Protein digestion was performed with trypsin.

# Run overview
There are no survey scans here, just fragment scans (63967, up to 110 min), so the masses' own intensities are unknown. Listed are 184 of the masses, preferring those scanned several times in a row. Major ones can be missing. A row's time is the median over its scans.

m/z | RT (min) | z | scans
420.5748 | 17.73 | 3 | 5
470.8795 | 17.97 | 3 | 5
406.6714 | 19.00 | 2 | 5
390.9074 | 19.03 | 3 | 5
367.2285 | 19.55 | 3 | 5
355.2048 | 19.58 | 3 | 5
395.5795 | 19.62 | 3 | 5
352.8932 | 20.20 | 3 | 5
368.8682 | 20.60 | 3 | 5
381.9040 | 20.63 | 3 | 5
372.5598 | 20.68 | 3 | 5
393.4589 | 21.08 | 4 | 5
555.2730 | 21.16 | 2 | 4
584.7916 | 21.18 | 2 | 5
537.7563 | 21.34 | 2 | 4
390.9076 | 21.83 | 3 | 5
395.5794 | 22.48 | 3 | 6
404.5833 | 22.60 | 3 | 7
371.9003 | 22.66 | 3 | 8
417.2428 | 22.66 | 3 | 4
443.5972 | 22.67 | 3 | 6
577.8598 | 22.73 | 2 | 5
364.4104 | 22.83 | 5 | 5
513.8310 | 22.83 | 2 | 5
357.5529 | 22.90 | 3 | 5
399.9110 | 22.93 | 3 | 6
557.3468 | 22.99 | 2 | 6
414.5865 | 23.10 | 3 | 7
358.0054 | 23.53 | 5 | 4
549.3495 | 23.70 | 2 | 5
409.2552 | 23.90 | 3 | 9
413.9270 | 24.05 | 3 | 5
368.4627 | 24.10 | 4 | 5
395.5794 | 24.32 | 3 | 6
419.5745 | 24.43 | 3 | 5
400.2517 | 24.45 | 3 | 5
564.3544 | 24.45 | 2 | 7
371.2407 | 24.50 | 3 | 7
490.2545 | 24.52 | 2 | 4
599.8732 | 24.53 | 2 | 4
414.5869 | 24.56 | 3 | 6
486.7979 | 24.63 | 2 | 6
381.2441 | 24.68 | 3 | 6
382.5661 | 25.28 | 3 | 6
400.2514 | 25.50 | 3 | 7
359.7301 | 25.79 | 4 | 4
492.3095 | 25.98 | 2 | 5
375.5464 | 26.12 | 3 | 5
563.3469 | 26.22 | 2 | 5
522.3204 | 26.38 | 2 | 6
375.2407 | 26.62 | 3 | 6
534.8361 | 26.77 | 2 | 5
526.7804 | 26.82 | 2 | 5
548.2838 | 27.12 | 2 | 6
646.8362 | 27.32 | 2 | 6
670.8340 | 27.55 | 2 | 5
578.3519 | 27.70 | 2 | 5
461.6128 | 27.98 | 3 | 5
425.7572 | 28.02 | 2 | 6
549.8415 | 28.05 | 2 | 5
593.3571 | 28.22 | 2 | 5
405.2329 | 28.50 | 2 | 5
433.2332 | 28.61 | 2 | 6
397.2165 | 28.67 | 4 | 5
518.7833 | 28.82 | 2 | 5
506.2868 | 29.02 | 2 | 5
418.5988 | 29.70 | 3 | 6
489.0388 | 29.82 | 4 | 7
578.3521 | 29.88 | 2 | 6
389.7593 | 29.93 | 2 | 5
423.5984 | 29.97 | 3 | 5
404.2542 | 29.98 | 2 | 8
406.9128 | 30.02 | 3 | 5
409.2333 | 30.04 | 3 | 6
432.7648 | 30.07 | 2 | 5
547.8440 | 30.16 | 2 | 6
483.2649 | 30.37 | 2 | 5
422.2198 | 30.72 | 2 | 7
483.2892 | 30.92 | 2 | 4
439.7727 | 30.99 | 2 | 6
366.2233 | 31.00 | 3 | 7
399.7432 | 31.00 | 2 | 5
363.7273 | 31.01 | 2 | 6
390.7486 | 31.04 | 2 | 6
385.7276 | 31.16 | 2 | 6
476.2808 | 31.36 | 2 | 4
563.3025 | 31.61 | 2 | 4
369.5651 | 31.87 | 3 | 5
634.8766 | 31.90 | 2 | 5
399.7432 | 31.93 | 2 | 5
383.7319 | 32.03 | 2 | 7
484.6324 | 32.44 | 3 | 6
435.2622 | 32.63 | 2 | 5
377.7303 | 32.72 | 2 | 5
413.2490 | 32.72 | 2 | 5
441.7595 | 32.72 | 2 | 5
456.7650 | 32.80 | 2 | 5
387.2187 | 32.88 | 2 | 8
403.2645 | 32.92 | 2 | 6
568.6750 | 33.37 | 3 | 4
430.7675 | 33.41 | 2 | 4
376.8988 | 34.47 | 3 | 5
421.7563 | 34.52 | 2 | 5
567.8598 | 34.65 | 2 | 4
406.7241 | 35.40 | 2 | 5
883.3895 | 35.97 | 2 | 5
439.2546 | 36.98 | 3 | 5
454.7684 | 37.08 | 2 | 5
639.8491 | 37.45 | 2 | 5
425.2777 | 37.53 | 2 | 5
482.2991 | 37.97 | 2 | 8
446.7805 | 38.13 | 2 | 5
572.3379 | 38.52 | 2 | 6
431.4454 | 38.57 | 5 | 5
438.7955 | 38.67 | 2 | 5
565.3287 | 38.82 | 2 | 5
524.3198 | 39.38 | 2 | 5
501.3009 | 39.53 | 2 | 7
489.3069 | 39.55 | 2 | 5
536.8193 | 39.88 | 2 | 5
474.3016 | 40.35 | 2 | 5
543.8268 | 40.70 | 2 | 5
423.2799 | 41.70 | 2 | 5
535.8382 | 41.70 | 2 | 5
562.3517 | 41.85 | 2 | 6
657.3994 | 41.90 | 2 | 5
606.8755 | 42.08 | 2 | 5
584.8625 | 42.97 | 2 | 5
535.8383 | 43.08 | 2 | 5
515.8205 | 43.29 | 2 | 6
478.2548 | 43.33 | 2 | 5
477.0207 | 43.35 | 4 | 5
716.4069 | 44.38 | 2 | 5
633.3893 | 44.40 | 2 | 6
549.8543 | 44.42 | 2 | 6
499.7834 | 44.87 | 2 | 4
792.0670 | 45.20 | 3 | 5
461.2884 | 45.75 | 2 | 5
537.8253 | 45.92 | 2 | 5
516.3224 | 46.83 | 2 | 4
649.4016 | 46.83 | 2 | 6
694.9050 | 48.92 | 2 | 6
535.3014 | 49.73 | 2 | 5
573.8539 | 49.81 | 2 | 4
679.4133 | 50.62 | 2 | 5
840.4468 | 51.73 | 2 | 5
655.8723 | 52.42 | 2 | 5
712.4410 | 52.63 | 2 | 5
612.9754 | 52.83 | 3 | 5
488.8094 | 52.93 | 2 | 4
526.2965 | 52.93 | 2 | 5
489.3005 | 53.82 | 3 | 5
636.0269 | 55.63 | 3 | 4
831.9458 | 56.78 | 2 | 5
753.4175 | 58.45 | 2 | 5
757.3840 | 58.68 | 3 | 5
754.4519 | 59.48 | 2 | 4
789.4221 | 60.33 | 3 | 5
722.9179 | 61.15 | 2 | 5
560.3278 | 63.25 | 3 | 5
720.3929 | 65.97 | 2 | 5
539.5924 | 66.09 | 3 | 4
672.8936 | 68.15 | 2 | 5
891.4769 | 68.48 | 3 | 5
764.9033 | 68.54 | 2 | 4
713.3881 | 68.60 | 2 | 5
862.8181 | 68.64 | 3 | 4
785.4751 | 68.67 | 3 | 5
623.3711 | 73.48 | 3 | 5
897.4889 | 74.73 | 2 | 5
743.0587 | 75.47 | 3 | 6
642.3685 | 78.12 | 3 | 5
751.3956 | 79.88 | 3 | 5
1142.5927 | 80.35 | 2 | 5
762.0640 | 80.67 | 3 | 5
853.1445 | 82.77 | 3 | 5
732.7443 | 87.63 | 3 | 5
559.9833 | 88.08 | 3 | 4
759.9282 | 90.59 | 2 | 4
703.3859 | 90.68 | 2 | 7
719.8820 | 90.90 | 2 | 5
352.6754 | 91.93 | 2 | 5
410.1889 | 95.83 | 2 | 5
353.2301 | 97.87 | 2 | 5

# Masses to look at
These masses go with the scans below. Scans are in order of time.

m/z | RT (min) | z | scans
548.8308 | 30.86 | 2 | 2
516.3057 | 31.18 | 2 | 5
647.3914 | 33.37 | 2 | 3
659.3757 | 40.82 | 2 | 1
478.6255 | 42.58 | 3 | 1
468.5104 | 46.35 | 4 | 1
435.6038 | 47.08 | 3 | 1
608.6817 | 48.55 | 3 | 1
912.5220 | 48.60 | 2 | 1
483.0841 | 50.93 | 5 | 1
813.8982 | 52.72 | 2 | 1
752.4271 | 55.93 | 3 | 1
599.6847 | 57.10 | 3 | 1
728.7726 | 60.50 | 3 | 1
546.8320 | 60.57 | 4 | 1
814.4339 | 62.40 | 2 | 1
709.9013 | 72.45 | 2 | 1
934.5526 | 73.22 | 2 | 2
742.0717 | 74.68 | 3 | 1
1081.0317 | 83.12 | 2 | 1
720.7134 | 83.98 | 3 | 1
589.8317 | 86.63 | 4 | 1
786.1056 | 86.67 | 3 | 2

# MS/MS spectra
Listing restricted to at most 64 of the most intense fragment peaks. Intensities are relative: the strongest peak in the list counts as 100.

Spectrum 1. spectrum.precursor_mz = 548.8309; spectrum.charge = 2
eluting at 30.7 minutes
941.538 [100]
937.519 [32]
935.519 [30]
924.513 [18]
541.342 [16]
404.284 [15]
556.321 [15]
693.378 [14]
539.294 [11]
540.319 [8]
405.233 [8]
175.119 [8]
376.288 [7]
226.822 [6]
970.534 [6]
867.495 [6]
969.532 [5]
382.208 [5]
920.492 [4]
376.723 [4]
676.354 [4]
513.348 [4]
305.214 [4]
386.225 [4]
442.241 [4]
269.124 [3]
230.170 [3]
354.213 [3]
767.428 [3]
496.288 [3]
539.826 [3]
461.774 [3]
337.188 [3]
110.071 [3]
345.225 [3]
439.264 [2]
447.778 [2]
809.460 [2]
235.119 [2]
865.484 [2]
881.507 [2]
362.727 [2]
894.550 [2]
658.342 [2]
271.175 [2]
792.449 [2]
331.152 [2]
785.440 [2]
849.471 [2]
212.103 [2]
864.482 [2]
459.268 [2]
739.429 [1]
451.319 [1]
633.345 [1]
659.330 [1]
Fragment ions: y1 175.12, y3 345.23, y4 459.27, y5 556.32, y6 693.38, b1 404.28, b2 541.34, b4(2+) 376.72, b5 809.46, b5(2+) 405.23, b6(2+) 461.77, y2-NH3 271.18, y4-NH3 442.24, y5-NH3 539.29, y6-NH3 676.35, a1 376.29, a2 513.35, precursor-H2O(2+) 539.83, precursor-NH3(2+) 540.32, int. PNG 269.12, int. PNGI 382.21, immonium H 110.07, intact tag 305.21
First choice: (+304.21)-VHPNGIR 0.99

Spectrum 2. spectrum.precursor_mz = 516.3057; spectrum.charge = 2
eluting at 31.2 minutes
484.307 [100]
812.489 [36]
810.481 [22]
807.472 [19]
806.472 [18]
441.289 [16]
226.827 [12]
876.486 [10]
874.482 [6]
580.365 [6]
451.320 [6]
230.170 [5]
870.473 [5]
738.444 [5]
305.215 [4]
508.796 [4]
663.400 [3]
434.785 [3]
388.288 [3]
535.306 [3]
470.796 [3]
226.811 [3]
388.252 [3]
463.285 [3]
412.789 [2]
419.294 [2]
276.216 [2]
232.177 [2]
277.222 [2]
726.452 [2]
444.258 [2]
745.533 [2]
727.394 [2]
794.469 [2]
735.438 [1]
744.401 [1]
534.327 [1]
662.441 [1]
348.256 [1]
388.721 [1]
Fragment ions: -
First choice: unidentified

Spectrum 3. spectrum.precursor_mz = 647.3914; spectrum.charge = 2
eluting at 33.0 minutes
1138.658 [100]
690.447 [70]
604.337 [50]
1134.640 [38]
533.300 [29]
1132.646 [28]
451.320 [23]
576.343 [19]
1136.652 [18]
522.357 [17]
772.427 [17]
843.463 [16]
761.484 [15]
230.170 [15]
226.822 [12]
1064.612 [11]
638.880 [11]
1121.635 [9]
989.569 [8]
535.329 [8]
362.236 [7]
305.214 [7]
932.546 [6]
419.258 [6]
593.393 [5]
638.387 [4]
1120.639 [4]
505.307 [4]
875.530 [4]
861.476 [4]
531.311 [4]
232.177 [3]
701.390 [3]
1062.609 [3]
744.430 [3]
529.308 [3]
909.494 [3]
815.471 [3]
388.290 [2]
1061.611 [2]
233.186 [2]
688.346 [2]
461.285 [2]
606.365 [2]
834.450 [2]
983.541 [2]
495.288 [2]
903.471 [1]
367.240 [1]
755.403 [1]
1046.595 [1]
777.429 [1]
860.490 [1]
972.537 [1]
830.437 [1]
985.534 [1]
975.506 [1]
Fragment ions: y1 451.32, y2 522.36, y3 593.39, y4 690.45, y5 761.48, y6 875.53, y7 932.55, b1 362.24, b2 419.26, b3 533.30, b4 604.34, b5 701.39, b6 772.43, b7 843.46, b6-NH3 755.40, a3 505.31, a4 576.34, a6 744.43, a7 815.47, precursor-H2O(2+) 638.39, precursor-NH3(2+) 638.88, intact tag 305.21
First choice: (+304.21)-GGNAPAAK(+304.21) 0.99

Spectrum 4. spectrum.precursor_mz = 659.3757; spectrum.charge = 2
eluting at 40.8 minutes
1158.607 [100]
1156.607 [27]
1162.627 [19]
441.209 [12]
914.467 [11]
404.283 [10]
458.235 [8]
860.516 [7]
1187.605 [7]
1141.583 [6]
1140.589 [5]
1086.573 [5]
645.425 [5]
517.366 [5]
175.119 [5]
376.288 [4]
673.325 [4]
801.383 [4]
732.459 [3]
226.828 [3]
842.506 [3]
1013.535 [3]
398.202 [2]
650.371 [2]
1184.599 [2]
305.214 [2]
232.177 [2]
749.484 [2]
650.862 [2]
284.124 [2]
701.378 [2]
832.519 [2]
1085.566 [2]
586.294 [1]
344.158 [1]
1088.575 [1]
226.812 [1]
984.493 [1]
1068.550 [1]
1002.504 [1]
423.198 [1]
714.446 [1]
Fragment ions: y1 175.12, y4 458.24, y5 586.29, y6 673.33, y7 801.38, y8 914.47, b1 404.28, b2 517.37, b3 645.43, b4 732.46, b5 860.52, y3-NH3 344.16, y4-NH3 441.21, b4-H2O 714.45, b5-H2O 842.51, a1 376.29, a5 832.52, precursor-H2O(2+) 650.37, precursor-NH3(2+) 650.86, int. PGE 284.12, intact tag 305.21
First choice: (+304.21)-VLQSQPGER 0.99

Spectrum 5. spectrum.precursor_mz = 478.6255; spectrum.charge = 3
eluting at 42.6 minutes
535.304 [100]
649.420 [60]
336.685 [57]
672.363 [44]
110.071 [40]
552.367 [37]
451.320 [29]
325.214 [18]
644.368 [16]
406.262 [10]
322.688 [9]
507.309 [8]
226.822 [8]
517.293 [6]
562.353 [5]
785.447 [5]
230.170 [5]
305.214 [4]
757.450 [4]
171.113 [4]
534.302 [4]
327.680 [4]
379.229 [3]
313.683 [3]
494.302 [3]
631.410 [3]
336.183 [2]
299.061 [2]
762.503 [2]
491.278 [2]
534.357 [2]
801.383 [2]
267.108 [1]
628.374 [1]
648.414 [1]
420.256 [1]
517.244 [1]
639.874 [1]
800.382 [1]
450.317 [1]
Fragment ions: y1 451.32, y2 552.37, y3 649.42, y3(2+) 325.21, y4 762.50, b1 406.26, b2 535.30, b3 672.36, b3(2+) 336.69, b4 785.45, y2-H2O 534.36, y3-H2O 631.41, b2-H2O 517.29, b3-H2O(2+) 327.68, a2 507.31, a3 644.37, a4 757.45, int. EH 267.11, immonium H 110.07, intact tag 305.21
First choice: (+304.21)-TEHLPTK(+304.21) 0.99

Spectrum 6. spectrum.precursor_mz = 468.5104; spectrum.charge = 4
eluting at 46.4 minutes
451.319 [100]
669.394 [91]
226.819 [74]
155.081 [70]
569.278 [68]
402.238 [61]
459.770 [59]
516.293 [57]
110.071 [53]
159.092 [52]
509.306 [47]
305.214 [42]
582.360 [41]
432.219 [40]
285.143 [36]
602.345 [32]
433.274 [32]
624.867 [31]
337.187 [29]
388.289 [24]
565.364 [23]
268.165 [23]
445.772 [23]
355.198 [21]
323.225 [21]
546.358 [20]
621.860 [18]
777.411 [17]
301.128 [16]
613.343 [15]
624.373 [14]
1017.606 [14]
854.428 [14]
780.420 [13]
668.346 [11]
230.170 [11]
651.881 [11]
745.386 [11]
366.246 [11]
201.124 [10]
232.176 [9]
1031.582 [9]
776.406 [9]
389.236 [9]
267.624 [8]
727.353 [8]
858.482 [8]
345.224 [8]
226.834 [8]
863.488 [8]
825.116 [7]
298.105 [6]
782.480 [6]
Fragment ions: y3 432.22, y4 569.28, y4(2+) 285.14, y5 668.35, y6 854.43, b6(2+) 459.77, b7 1017.61, b7(2+) 509.31, b8(2+) 602.35, b9(2+) 651.88, immonium H 110.07, immonium W 159.09, intact tag 305.21
First choice: (+304.21)-SRVEAAVWVHQER 0.90

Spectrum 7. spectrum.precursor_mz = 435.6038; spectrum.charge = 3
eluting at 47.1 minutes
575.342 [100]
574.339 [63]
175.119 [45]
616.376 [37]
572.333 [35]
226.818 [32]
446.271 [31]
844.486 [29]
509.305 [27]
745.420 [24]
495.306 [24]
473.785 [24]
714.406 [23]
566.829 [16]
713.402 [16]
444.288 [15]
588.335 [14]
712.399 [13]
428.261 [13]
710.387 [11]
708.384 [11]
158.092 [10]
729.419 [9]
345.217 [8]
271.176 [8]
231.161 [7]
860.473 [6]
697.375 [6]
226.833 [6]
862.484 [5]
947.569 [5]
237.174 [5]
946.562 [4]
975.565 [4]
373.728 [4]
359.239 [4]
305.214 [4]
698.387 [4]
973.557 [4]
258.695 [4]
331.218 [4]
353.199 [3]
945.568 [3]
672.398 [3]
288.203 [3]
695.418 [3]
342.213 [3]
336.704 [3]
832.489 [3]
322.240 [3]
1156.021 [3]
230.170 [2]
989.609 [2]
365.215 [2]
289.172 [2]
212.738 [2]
Fragment ions: y1 175.12, y2 288.20, y3 359.24, y4 446.27, y6 616.38, y7 745.42, y8 844.49, b1(2+) 231.16, b3(2+) 345.22, b4(2+) 373.73, b6 946.56, b6(2+) 473.79, b7(2+) 509.31, y1-NH3 158.09, y2-NH3 271.18, y3-NH3 342.21, y4-H2O 428.26, b3-NH3 672.40, b3-NH3(2+) 336.70, b4-NH3 729.42, b4-NH3(2+) 365.22, intact tag 305.21, b6 iso1 947.57
First choice: (+304.21)-RVEGISALR 0.99

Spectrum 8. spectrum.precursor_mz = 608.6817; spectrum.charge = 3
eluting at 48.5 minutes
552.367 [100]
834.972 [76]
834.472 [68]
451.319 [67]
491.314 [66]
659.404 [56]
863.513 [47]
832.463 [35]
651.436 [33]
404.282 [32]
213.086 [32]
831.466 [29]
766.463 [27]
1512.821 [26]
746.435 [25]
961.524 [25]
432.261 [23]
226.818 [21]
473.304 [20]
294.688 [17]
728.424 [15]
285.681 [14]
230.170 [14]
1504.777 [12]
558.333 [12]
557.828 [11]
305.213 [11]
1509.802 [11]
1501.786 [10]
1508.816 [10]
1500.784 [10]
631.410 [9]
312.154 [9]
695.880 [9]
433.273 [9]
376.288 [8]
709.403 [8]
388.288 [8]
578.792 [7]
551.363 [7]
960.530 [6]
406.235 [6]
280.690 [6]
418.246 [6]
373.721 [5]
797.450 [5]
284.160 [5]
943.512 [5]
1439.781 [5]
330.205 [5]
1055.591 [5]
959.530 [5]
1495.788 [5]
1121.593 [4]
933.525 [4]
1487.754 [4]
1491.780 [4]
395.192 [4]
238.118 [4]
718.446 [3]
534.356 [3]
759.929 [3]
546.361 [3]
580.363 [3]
Fragment ions: y1 451.32, y2 552.37, y3 651.44, y4 766.46, y5 863.51, y5(2+) 432.26, b1 404.28, b2 491.31, b4 659.40, b5 746.44, b7 961.52, y2-H2O 534.36, y6-NH3 960.53, b2-H2O 473.30, b5-H2O 728.42, b7-H2O 943.51, a1 376.29, a4 631.41, a7 933.53, int. PD 213.09, int. PDV 312.15, intact tag 305.21
First choice: (+304.21)-VSPASTNPDVTK(+304.21) 0.99

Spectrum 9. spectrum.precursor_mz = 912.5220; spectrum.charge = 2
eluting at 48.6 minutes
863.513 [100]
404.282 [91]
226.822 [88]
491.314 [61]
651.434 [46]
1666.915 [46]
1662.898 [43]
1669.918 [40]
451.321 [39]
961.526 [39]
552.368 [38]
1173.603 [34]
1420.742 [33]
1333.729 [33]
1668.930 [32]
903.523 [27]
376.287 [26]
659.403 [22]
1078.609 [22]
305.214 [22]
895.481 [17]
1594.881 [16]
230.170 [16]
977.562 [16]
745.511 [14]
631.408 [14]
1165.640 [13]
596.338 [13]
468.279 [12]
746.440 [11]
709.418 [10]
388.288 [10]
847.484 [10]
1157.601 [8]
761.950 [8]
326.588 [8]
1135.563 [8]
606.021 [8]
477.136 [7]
Same neutral mass as scan 8, in a different charge state and at about the same time. Recurring here: scan 8's b2, b4, b5, b7, y1, y2, y3 and y5.
Fragment ions: y1 451.32, y2 552.37, y3 651.43, y5 863.51, y6 977.56, y7 1078.61, y8 1165.64, y10 1333.73, y11 1420.74, b1 404.28, b2 491.31, b4 659.40, b5 746.44, b6 847.48, b7 961.53, b9 1173.60, a1 376.29, a4 631.41, precursor-H2O(2+) 903.52, intact tag 305.21
First choice: (+304.21)-VSPASTNPDVTK(+304.21) 0.99

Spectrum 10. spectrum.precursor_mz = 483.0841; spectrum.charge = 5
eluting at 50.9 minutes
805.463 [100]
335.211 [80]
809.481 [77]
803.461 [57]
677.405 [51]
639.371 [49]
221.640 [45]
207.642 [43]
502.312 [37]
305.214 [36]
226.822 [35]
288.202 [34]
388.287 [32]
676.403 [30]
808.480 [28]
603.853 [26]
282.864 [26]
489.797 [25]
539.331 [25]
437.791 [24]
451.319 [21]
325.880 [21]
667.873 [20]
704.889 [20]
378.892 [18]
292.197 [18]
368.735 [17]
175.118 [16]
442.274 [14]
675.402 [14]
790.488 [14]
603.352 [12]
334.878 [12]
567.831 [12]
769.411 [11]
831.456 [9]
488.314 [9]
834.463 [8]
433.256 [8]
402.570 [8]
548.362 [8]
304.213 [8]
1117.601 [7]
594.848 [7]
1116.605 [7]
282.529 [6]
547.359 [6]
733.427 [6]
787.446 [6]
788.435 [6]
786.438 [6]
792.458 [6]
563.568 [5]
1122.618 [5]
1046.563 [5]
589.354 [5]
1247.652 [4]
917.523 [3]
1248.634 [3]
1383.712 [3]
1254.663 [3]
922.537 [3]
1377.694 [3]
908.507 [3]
Fragment ions: y1 451.32, y2(2+) 304.21, y3(2+) 368.74, y4(2+) 433.26, y5(2+) 489.80, y6(2+) 539.33, y7(2+) 603.85, y8(2+) 639.37, y9(2+) 704.89, y10(2+) 769.41, b1 442.27, b1(2+) 221.64, b2(2+) 437.79, b2(3+) 292.20, b3(2+) 502.31, b3(3+) 335.21, b4(2+) 567.83, b4(3+) 378.89, b5(2+) 603.35, b5(3+) 402.57, b6(2+) 667.87, intact tag 305.21
First choice: (+304.21)-HK(+304.21)EMAEVLEERK(+304.21) 0.99

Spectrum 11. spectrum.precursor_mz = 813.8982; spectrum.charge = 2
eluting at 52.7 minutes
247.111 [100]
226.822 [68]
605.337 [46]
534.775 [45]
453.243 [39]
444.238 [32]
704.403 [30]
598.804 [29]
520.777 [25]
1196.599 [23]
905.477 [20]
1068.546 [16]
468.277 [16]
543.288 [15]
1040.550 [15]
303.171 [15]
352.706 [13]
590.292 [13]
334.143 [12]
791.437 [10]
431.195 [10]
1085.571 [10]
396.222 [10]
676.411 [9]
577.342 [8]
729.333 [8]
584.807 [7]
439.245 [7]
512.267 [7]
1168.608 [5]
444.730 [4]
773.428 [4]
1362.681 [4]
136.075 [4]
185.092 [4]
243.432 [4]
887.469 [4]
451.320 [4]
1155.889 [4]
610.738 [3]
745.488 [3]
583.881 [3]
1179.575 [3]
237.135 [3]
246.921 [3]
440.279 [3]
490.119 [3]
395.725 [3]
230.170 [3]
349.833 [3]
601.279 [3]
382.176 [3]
Fragment ions: y2 247.11, y3 334.14, y4 431.20, b1 468.28, b2 605.34, b3 704.40, b4 791.44, b5 905.48, b5(2+) 453.24, b6 1068.55, b6(2+) 534.78, b7 1196.60, b7(2+) 598.80, b4-H2O 773.43, b5-H2O 887.47, b5-H2O(2+) 444.24, b5-NH3(2+) 444.73, b7-NH3 1179.58, b7-NH3(2+) 590.29, b9-H2O 1362.68, a1 440.28, a2 577.34, a3 676.41, a6 1040.55, a7 1168.61, int. PS 185.09, int. HV 237.14, immonium Y 136.08
First choice: (+304.21)-YHVSNYQPSPM 0.99

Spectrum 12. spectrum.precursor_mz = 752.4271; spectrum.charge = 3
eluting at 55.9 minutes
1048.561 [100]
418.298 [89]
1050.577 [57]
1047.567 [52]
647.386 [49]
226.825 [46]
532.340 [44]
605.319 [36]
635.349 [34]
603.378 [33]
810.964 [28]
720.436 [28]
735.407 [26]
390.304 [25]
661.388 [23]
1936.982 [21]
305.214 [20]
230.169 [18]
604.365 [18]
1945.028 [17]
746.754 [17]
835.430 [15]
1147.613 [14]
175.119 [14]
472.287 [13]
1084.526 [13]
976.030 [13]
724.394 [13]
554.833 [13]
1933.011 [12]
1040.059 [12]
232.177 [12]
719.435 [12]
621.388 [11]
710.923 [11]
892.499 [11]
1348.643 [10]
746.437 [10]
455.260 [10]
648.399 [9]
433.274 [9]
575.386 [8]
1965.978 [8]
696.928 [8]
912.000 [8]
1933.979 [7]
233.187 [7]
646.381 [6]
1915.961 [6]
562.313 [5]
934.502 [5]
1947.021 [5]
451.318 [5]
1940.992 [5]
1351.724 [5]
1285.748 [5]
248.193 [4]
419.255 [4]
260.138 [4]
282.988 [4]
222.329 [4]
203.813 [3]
Fragment ions: y1 175.12, y4 472.29, y5 635.35, y7 835.43, y8 934.50, y10 1147.61, y13(2+) 912.00, b1 433.27, b2 562.31, b4(2+) 554.83, b5(2+) 604.37, b6(2+) 661.39, b7(2+) 710.92, b8(2+) 746.44, b9(2+) 810.96, b10(2+) 892.50, y4-NH3 455.26, b12-NH3(2+) 976.03, precursor-NH3(3+) 746.75, intact tag 305.21
First choice: (+304.21)-QENK(+304.21)VNVAEYPSLR 0.99

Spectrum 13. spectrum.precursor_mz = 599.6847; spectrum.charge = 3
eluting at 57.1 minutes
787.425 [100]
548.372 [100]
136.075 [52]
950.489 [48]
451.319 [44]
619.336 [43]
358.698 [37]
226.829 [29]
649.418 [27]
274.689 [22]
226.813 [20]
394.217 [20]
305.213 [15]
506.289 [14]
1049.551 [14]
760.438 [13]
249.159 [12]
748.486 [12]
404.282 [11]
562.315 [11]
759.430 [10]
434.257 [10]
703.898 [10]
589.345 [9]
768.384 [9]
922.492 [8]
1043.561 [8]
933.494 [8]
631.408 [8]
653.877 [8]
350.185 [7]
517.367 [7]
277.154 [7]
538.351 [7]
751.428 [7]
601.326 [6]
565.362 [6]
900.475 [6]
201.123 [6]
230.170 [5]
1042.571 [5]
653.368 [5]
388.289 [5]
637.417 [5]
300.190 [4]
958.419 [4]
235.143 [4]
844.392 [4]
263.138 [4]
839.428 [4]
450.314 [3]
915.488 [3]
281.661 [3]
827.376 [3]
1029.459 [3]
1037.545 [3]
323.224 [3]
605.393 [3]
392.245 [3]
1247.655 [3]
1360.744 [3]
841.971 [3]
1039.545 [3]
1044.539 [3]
Fragment ions: y1 451.32, y2 548.37, y2(2+) 274.69, y3 649.42, y4 748.49, b1 434.26, b2 562.32, b3 619.34, b5 787.43, b6 950.49, b7 1049.55, y3-H2O 631.41, b3-H2O 601.33, a5 759.43, a6 922.49, int. VT 201.12, int. YV-CO 235.14, int. YV 263.14, int. VVT 300.19, immonium Y 136.08, intact tag 305.21
First choice: (+304.21)-EQGPAYVVTPK(+304.21) 0.99

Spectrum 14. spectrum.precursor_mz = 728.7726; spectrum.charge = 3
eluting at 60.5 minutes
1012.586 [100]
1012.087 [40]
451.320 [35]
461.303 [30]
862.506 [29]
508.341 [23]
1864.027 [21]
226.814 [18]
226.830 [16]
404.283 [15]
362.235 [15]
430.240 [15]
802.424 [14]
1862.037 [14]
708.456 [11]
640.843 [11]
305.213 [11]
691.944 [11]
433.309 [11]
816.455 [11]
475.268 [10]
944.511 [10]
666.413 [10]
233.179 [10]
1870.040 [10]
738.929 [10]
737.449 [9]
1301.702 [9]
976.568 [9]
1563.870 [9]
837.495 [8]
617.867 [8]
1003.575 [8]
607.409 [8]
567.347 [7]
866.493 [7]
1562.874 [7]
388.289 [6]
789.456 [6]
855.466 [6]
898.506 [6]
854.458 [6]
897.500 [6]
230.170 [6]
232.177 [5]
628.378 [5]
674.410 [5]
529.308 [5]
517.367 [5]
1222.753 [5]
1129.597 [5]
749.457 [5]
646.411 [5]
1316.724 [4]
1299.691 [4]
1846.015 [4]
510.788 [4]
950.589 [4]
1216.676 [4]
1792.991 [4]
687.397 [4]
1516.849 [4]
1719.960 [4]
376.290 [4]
Fragment ions: y1 451.32, y2 508.34, y3 607.41, y4 708.46, y5 837.50, y6 950.59, y7(2+) 691.94, y8(2+) 749.46, y10(2+) 862.51, b1 362.24, b2 461.30, b4 687.40, b5 802.42, b6(2+) 617.87, b7(2+) 674.41, b8(2+) 738.93, b9(2+) 789.46, a2 433.31, intact tag 305.21
First choice: (+304.21)-GVPEDK(+304.21)LETVGK(+304.21) 0.99

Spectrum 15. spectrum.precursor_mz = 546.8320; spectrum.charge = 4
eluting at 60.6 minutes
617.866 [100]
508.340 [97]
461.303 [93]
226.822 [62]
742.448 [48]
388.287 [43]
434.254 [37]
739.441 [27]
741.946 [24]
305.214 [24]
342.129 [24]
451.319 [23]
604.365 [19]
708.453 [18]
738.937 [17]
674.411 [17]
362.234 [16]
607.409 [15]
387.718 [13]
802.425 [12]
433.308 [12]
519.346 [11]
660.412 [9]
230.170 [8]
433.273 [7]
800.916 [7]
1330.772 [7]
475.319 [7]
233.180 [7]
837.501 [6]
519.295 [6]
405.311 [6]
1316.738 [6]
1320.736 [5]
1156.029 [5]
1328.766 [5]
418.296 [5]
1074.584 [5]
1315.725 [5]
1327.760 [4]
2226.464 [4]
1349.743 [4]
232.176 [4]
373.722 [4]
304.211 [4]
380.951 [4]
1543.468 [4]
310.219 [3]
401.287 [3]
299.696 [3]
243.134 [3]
Same neutral mass as scan 14, in a different charge state and at about the same time. Shared peaks include scan 14's b6(2+), b7(2+), b8(2+), y1, y2, y3, y4 and y5.
Fragment ions: y1 451.32, y2 508.34, y3 607.41, y3(2+) 304.21, y4 708.45, y5 837.50, b1 362.23, b2 461.30, b5 802.43, b6(2+) 617.87, b7(2+) 674.41, b8(2+) 738.94, b7-NH3 1330.77, a2 433.31, int. LE 243.13, int. PED 342.13, intact tag 305.21, b8(2+) iso1 739.44
First choice: (+304.21)-GVPEDK(+304.21)LETVGK(+304.21) 0.99

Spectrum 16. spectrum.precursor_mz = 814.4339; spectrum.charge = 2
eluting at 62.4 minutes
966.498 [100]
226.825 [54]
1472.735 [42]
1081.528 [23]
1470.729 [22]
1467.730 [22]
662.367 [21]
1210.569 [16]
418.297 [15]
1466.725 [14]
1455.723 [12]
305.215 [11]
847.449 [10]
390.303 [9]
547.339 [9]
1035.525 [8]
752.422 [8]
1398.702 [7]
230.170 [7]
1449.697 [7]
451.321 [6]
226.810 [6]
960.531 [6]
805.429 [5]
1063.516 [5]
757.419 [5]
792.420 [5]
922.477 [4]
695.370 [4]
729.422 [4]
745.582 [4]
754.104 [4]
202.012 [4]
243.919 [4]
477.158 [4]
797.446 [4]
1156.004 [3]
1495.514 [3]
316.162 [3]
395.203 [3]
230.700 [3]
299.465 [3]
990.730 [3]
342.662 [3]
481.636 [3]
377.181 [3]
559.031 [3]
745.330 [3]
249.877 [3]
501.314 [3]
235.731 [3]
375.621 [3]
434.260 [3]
Fragment ions: y9 966.50, y10 1081.53, y11 1210.57, b1 418.30, b2 547.34, b3 662.37, b5 847.45, b6 960.53, y3-NH3 316.16, y10-H2O 1063.52, a1 390.30, precursor-H2O(2+) 805.43, intact tag 305.22
First choice: (+304.21)-IEN(+0.98)GQLFTSGTR 0.75

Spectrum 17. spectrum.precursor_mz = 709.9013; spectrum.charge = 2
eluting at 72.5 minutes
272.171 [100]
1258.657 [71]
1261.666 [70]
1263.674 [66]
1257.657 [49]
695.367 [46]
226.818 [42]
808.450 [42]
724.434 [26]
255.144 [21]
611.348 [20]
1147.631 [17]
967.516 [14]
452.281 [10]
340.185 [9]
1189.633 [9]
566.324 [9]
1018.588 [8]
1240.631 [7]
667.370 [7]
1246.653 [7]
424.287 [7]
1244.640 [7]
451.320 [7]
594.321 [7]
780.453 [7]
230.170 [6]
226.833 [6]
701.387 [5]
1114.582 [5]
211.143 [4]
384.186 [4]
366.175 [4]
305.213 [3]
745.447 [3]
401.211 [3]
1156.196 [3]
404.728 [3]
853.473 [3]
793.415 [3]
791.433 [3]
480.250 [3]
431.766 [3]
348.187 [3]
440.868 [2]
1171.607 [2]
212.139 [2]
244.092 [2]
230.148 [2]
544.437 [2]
Fragment ions: y2 272.17, y3 401.21, y5 611.35, y6 724.43, y7 853.47, y8 967.52, b1 452.28, b2 566.32, b3 695.37, b4 808.45, b6 1018.59, b7 1147.63, y2-NH3 255.14, y3-NH3 384.19, y5-NH3 594.32, a1 424.29, a3 667.37, a4 780.45, precursor-NH3(2+) 701.39, int. LP 211.14, int. NE 244.09, int. ELP 340.19, intact tag 305.21
First choice: (+304.21)-FNELPLEPR 0.99

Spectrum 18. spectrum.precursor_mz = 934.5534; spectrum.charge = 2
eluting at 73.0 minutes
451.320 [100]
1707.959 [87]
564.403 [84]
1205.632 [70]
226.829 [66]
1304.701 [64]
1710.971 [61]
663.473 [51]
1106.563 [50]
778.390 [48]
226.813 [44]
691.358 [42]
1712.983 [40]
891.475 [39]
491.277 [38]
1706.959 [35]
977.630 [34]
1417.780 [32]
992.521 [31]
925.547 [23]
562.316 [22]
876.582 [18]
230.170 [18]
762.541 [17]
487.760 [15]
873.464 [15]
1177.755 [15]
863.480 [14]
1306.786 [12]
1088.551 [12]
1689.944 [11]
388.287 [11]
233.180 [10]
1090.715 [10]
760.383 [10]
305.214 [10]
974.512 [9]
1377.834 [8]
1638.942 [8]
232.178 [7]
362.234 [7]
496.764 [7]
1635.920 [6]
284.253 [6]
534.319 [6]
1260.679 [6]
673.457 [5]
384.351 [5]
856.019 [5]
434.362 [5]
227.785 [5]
Fragment ions: y1 451.32, y2 564.40, y3 663.47, y4 762.54, y5 876.58, y6 977.63, y7 1090.72, y8 1177.76, y9 1306.79, y10 1377.83, b1 362.23, b2 491.28, b3 562.32, b4 691.36, b5 778.39, b6 891.48, b7 992.52, b8 1106.56, b9 1205.63, b10 1304.70, b11 1417.78, b5-H2O 760.38, b6-H2O 873.46, b7-H2O 974.51, b8-H2O 1088.55, a3 534.32, a6 863.48, precursor-H2O(2+) 925.55, intact tag 305.21
First choice: (+304.21)-GEAESLTNVVLK(+304.21) 0.99

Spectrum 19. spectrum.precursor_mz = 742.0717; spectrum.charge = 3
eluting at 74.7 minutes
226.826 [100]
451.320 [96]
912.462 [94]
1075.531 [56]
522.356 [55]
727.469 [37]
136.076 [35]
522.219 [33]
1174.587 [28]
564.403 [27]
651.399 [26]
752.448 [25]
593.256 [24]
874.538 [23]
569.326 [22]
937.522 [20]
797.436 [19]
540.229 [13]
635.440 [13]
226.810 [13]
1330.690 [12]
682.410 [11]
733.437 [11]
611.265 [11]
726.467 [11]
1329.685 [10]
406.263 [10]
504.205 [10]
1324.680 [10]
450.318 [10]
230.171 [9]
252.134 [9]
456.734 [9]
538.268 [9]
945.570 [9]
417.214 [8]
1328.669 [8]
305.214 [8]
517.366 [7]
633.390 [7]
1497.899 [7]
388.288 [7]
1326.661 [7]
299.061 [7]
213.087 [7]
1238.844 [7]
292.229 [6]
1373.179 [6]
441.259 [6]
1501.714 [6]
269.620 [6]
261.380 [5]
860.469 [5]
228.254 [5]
Fragment ions: y1 451.32, y2 522.36, y3 651.40, y4 752.45, y6 937.52, b1 406.26, b2 569.33, b3 682.41, b4 797.44, b5 912.46, b6 1075.53, b7 1174.59, y3-H2O 633.39, immonium Y 136.08, intact tag 305.21
First choice: (+304.21)-TYLDDYVIGQTQ(+0.98)AK(+304.21) 0.99

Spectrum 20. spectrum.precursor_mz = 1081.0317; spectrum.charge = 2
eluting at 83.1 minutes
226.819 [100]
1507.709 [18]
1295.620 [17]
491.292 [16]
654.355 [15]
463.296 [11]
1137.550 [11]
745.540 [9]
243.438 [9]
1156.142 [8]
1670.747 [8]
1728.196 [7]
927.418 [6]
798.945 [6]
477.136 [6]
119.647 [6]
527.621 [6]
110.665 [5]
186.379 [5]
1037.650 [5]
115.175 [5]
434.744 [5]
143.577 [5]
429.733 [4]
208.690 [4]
Fragment ions: y7 927.42, y9 1137.55, y11 1295.62, y13 1507.71, y14 1670.75, b1 491.29, b2 654.36, a1 463.30
First choice: (+304.21)-WYPDGTPLPEFYSER 0.90

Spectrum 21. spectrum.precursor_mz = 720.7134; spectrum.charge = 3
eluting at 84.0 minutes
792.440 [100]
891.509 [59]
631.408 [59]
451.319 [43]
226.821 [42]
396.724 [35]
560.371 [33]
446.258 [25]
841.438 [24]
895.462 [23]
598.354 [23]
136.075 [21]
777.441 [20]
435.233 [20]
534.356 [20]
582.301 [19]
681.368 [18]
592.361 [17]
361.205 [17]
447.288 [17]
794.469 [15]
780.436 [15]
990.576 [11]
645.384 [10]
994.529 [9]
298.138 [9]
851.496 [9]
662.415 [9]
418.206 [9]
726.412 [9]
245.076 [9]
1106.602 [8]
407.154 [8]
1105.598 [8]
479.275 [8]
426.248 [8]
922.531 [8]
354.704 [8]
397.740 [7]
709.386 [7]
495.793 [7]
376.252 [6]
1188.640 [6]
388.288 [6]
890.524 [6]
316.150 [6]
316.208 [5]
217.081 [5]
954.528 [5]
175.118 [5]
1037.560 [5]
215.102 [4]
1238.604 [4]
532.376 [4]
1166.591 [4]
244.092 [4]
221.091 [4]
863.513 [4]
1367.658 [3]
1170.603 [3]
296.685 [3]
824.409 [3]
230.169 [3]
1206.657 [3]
Fragment ions: y1 175.12, y3 435.23, y4 582.30, y5 681.37, y6 780.44, y7 895.46, y8 994.53, y10 1238.60, b1 376.25, b2 447.29, b3 560.37, b4 631.41, b5 794.47, b6 851.50, b7 922.53, b8 1037.56, b9 1166.59, y3-NH3 418.21, a3 532.38, int. GAD 244.09, int. YGAD 407.15, immonium Y 136.08
First choice: (+304.21)-AAIAYGADEVDVVFPYR 0.99
Probably mixed in: (+304.21)-SSLEAVVDTLDQM(+15.99)K(+304.21)/3 at m/z 720.73, with y1 451.32, b2 479.28, b3 592.36, y2 598.35, y3 726.41, b5 792.44, y4 841.44, b6 891.51, y5 954.53, b7 990.58, b8 1105.60, y7 1170.60, b9 1206.66

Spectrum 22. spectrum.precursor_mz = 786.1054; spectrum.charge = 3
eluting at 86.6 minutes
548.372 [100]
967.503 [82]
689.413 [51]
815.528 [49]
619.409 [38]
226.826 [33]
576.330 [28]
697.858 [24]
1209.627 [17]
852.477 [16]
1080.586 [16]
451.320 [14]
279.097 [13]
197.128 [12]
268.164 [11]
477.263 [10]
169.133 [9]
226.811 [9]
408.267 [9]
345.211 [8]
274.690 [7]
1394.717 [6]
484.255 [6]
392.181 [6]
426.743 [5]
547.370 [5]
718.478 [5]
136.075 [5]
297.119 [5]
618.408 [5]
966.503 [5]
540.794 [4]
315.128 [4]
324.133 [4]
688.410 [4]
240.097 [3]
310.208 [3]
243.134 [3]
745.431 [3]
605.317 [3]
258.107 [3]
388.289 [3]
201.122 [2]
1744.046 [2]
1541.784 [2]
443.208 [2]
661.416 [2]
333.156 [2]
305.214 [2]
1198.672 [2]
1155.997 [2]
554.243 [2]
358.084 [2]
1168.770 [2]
Fragment ions: y1 451.32, y2 548.37, y2(2+) 274.69, y3 619.41, y3(2+) 310.21, y4 718.48, y5 815.53, y5(2+) 408.27, b2 477.26, b3 576.33, b4 689.41, b5 852.48, b6 967.50, b7 1080.59, b8 1209.63, b10 1394.72, b11 1541.78, a4 661.42, int. PV-CO 169.13, int. PV 197.13, int. EQ-H2O 240.10, int. IE 243.13, int. EQ 258.11, int. PVA 268.16, int. YD 279.10, int. EQG-H2O 297.12, int. EQG 315.13, int. QGF 333.16, int. IYD 392.18, immonium Y 136.08, intact tag 305.21
First choice: (+304.21)-GDVIYDIEQGFPVAPK(+304.21) 0.99

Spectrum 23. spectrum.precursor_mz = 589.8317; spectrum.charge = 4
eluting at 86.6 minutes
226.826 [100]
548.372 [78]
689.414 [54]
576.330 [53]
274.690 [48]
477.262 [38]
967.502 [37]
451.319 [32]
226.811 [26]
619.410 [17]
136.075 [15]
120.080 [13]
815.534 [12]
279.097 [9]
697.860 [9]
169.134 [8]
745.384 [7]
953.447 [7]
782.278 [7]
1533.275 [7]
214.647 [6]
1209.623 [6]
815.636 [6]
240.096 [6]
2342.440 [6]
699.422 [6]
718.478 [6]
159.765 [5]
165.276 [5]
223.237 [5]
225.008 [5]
The same neutral mass as scan 22, at another charge and at about the same time. The peaks in common include scan 22's b6, b8, y1, y2, y2(2+), y3, y4 and y5.
Fragment ions: y1 451.32, y2 548.37, y2(2+) 274.69, y3 619.41, y4 718.48, y5 815.53, b2 477.26, b3 576.33, b4 689.41, b6 967.50, b8 1209.62, int. YD 279.10, immonium F 120.08, immonium Y 136.08
First choice: (+304.21)-GDVIYDIEQGFPVAPK(+304.21) 0.99

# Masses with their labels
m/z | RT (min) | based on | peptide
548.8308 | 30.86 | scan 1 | (+304.21)-VHPNGIR
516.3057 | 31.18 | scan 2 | not assigned
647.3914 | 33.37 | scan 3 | (+304.21)-GGNAPAAK(+304.21)
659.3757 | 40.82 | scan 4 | (+304.21)-VLQSQPGER
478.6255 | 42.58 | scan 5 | (+304.21)-TEHLPTK(+304.21)
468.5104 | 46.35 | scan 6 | (+304.21)-SRVEAAVWVHQER
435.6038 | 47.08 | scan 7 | (+304.21)-RVEGISALR
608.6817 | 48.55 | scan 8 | (+304.21)-VSPASTNPDVTK(+304.21)
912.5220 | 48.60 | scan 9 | (+304.21)-VSPASTNPDVTK(+304.21)
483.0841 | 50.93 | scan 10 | (+304.21)-HK(+304.21)EMAEVLEERK(+304.21)
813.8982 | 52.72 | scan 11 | (+304.21)-YHVSNYQPSPM
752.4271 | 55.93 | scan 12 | (+304.21)-QENK(+304.21)VNVAEYPSLR
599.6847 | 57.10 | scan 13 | (+304.21)-EQGPAYVVTPK(+304.21)
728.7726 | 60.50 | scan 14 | (+304.21)-GVPEDK(+304.21)LETVGK(+304.21)
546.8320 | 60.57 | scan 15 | (+304.21)-GVPEDK(+304.21)LETVGK(+304.21)
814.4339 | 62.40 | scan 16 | (+304.21)-IEN(+0.98)GQLFTSGTR (uncertain)
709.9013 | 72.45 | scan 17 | (+304.21)-FNELPLEPR
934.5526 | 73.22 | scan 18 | (+304.21)-GEAESLTNVVLK(+304.21)
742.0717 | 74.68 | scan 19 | (+304.21)-TYLDDYVIGQTQ(+0.98)AK(+304.21)
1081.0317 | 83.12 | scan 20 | (+304.21)-WYPDGTPLPEFYSER
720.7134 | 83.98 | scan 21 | (+304.21)-AAIAYGADEVDVVFPYR
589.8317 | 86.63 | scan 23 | (+304.21)-GDVIYDIEQGFPVAPK(+304.21)
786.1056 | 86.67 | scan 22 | (+304.21)-GDVIYDIEQGFPVAPK(+304.21)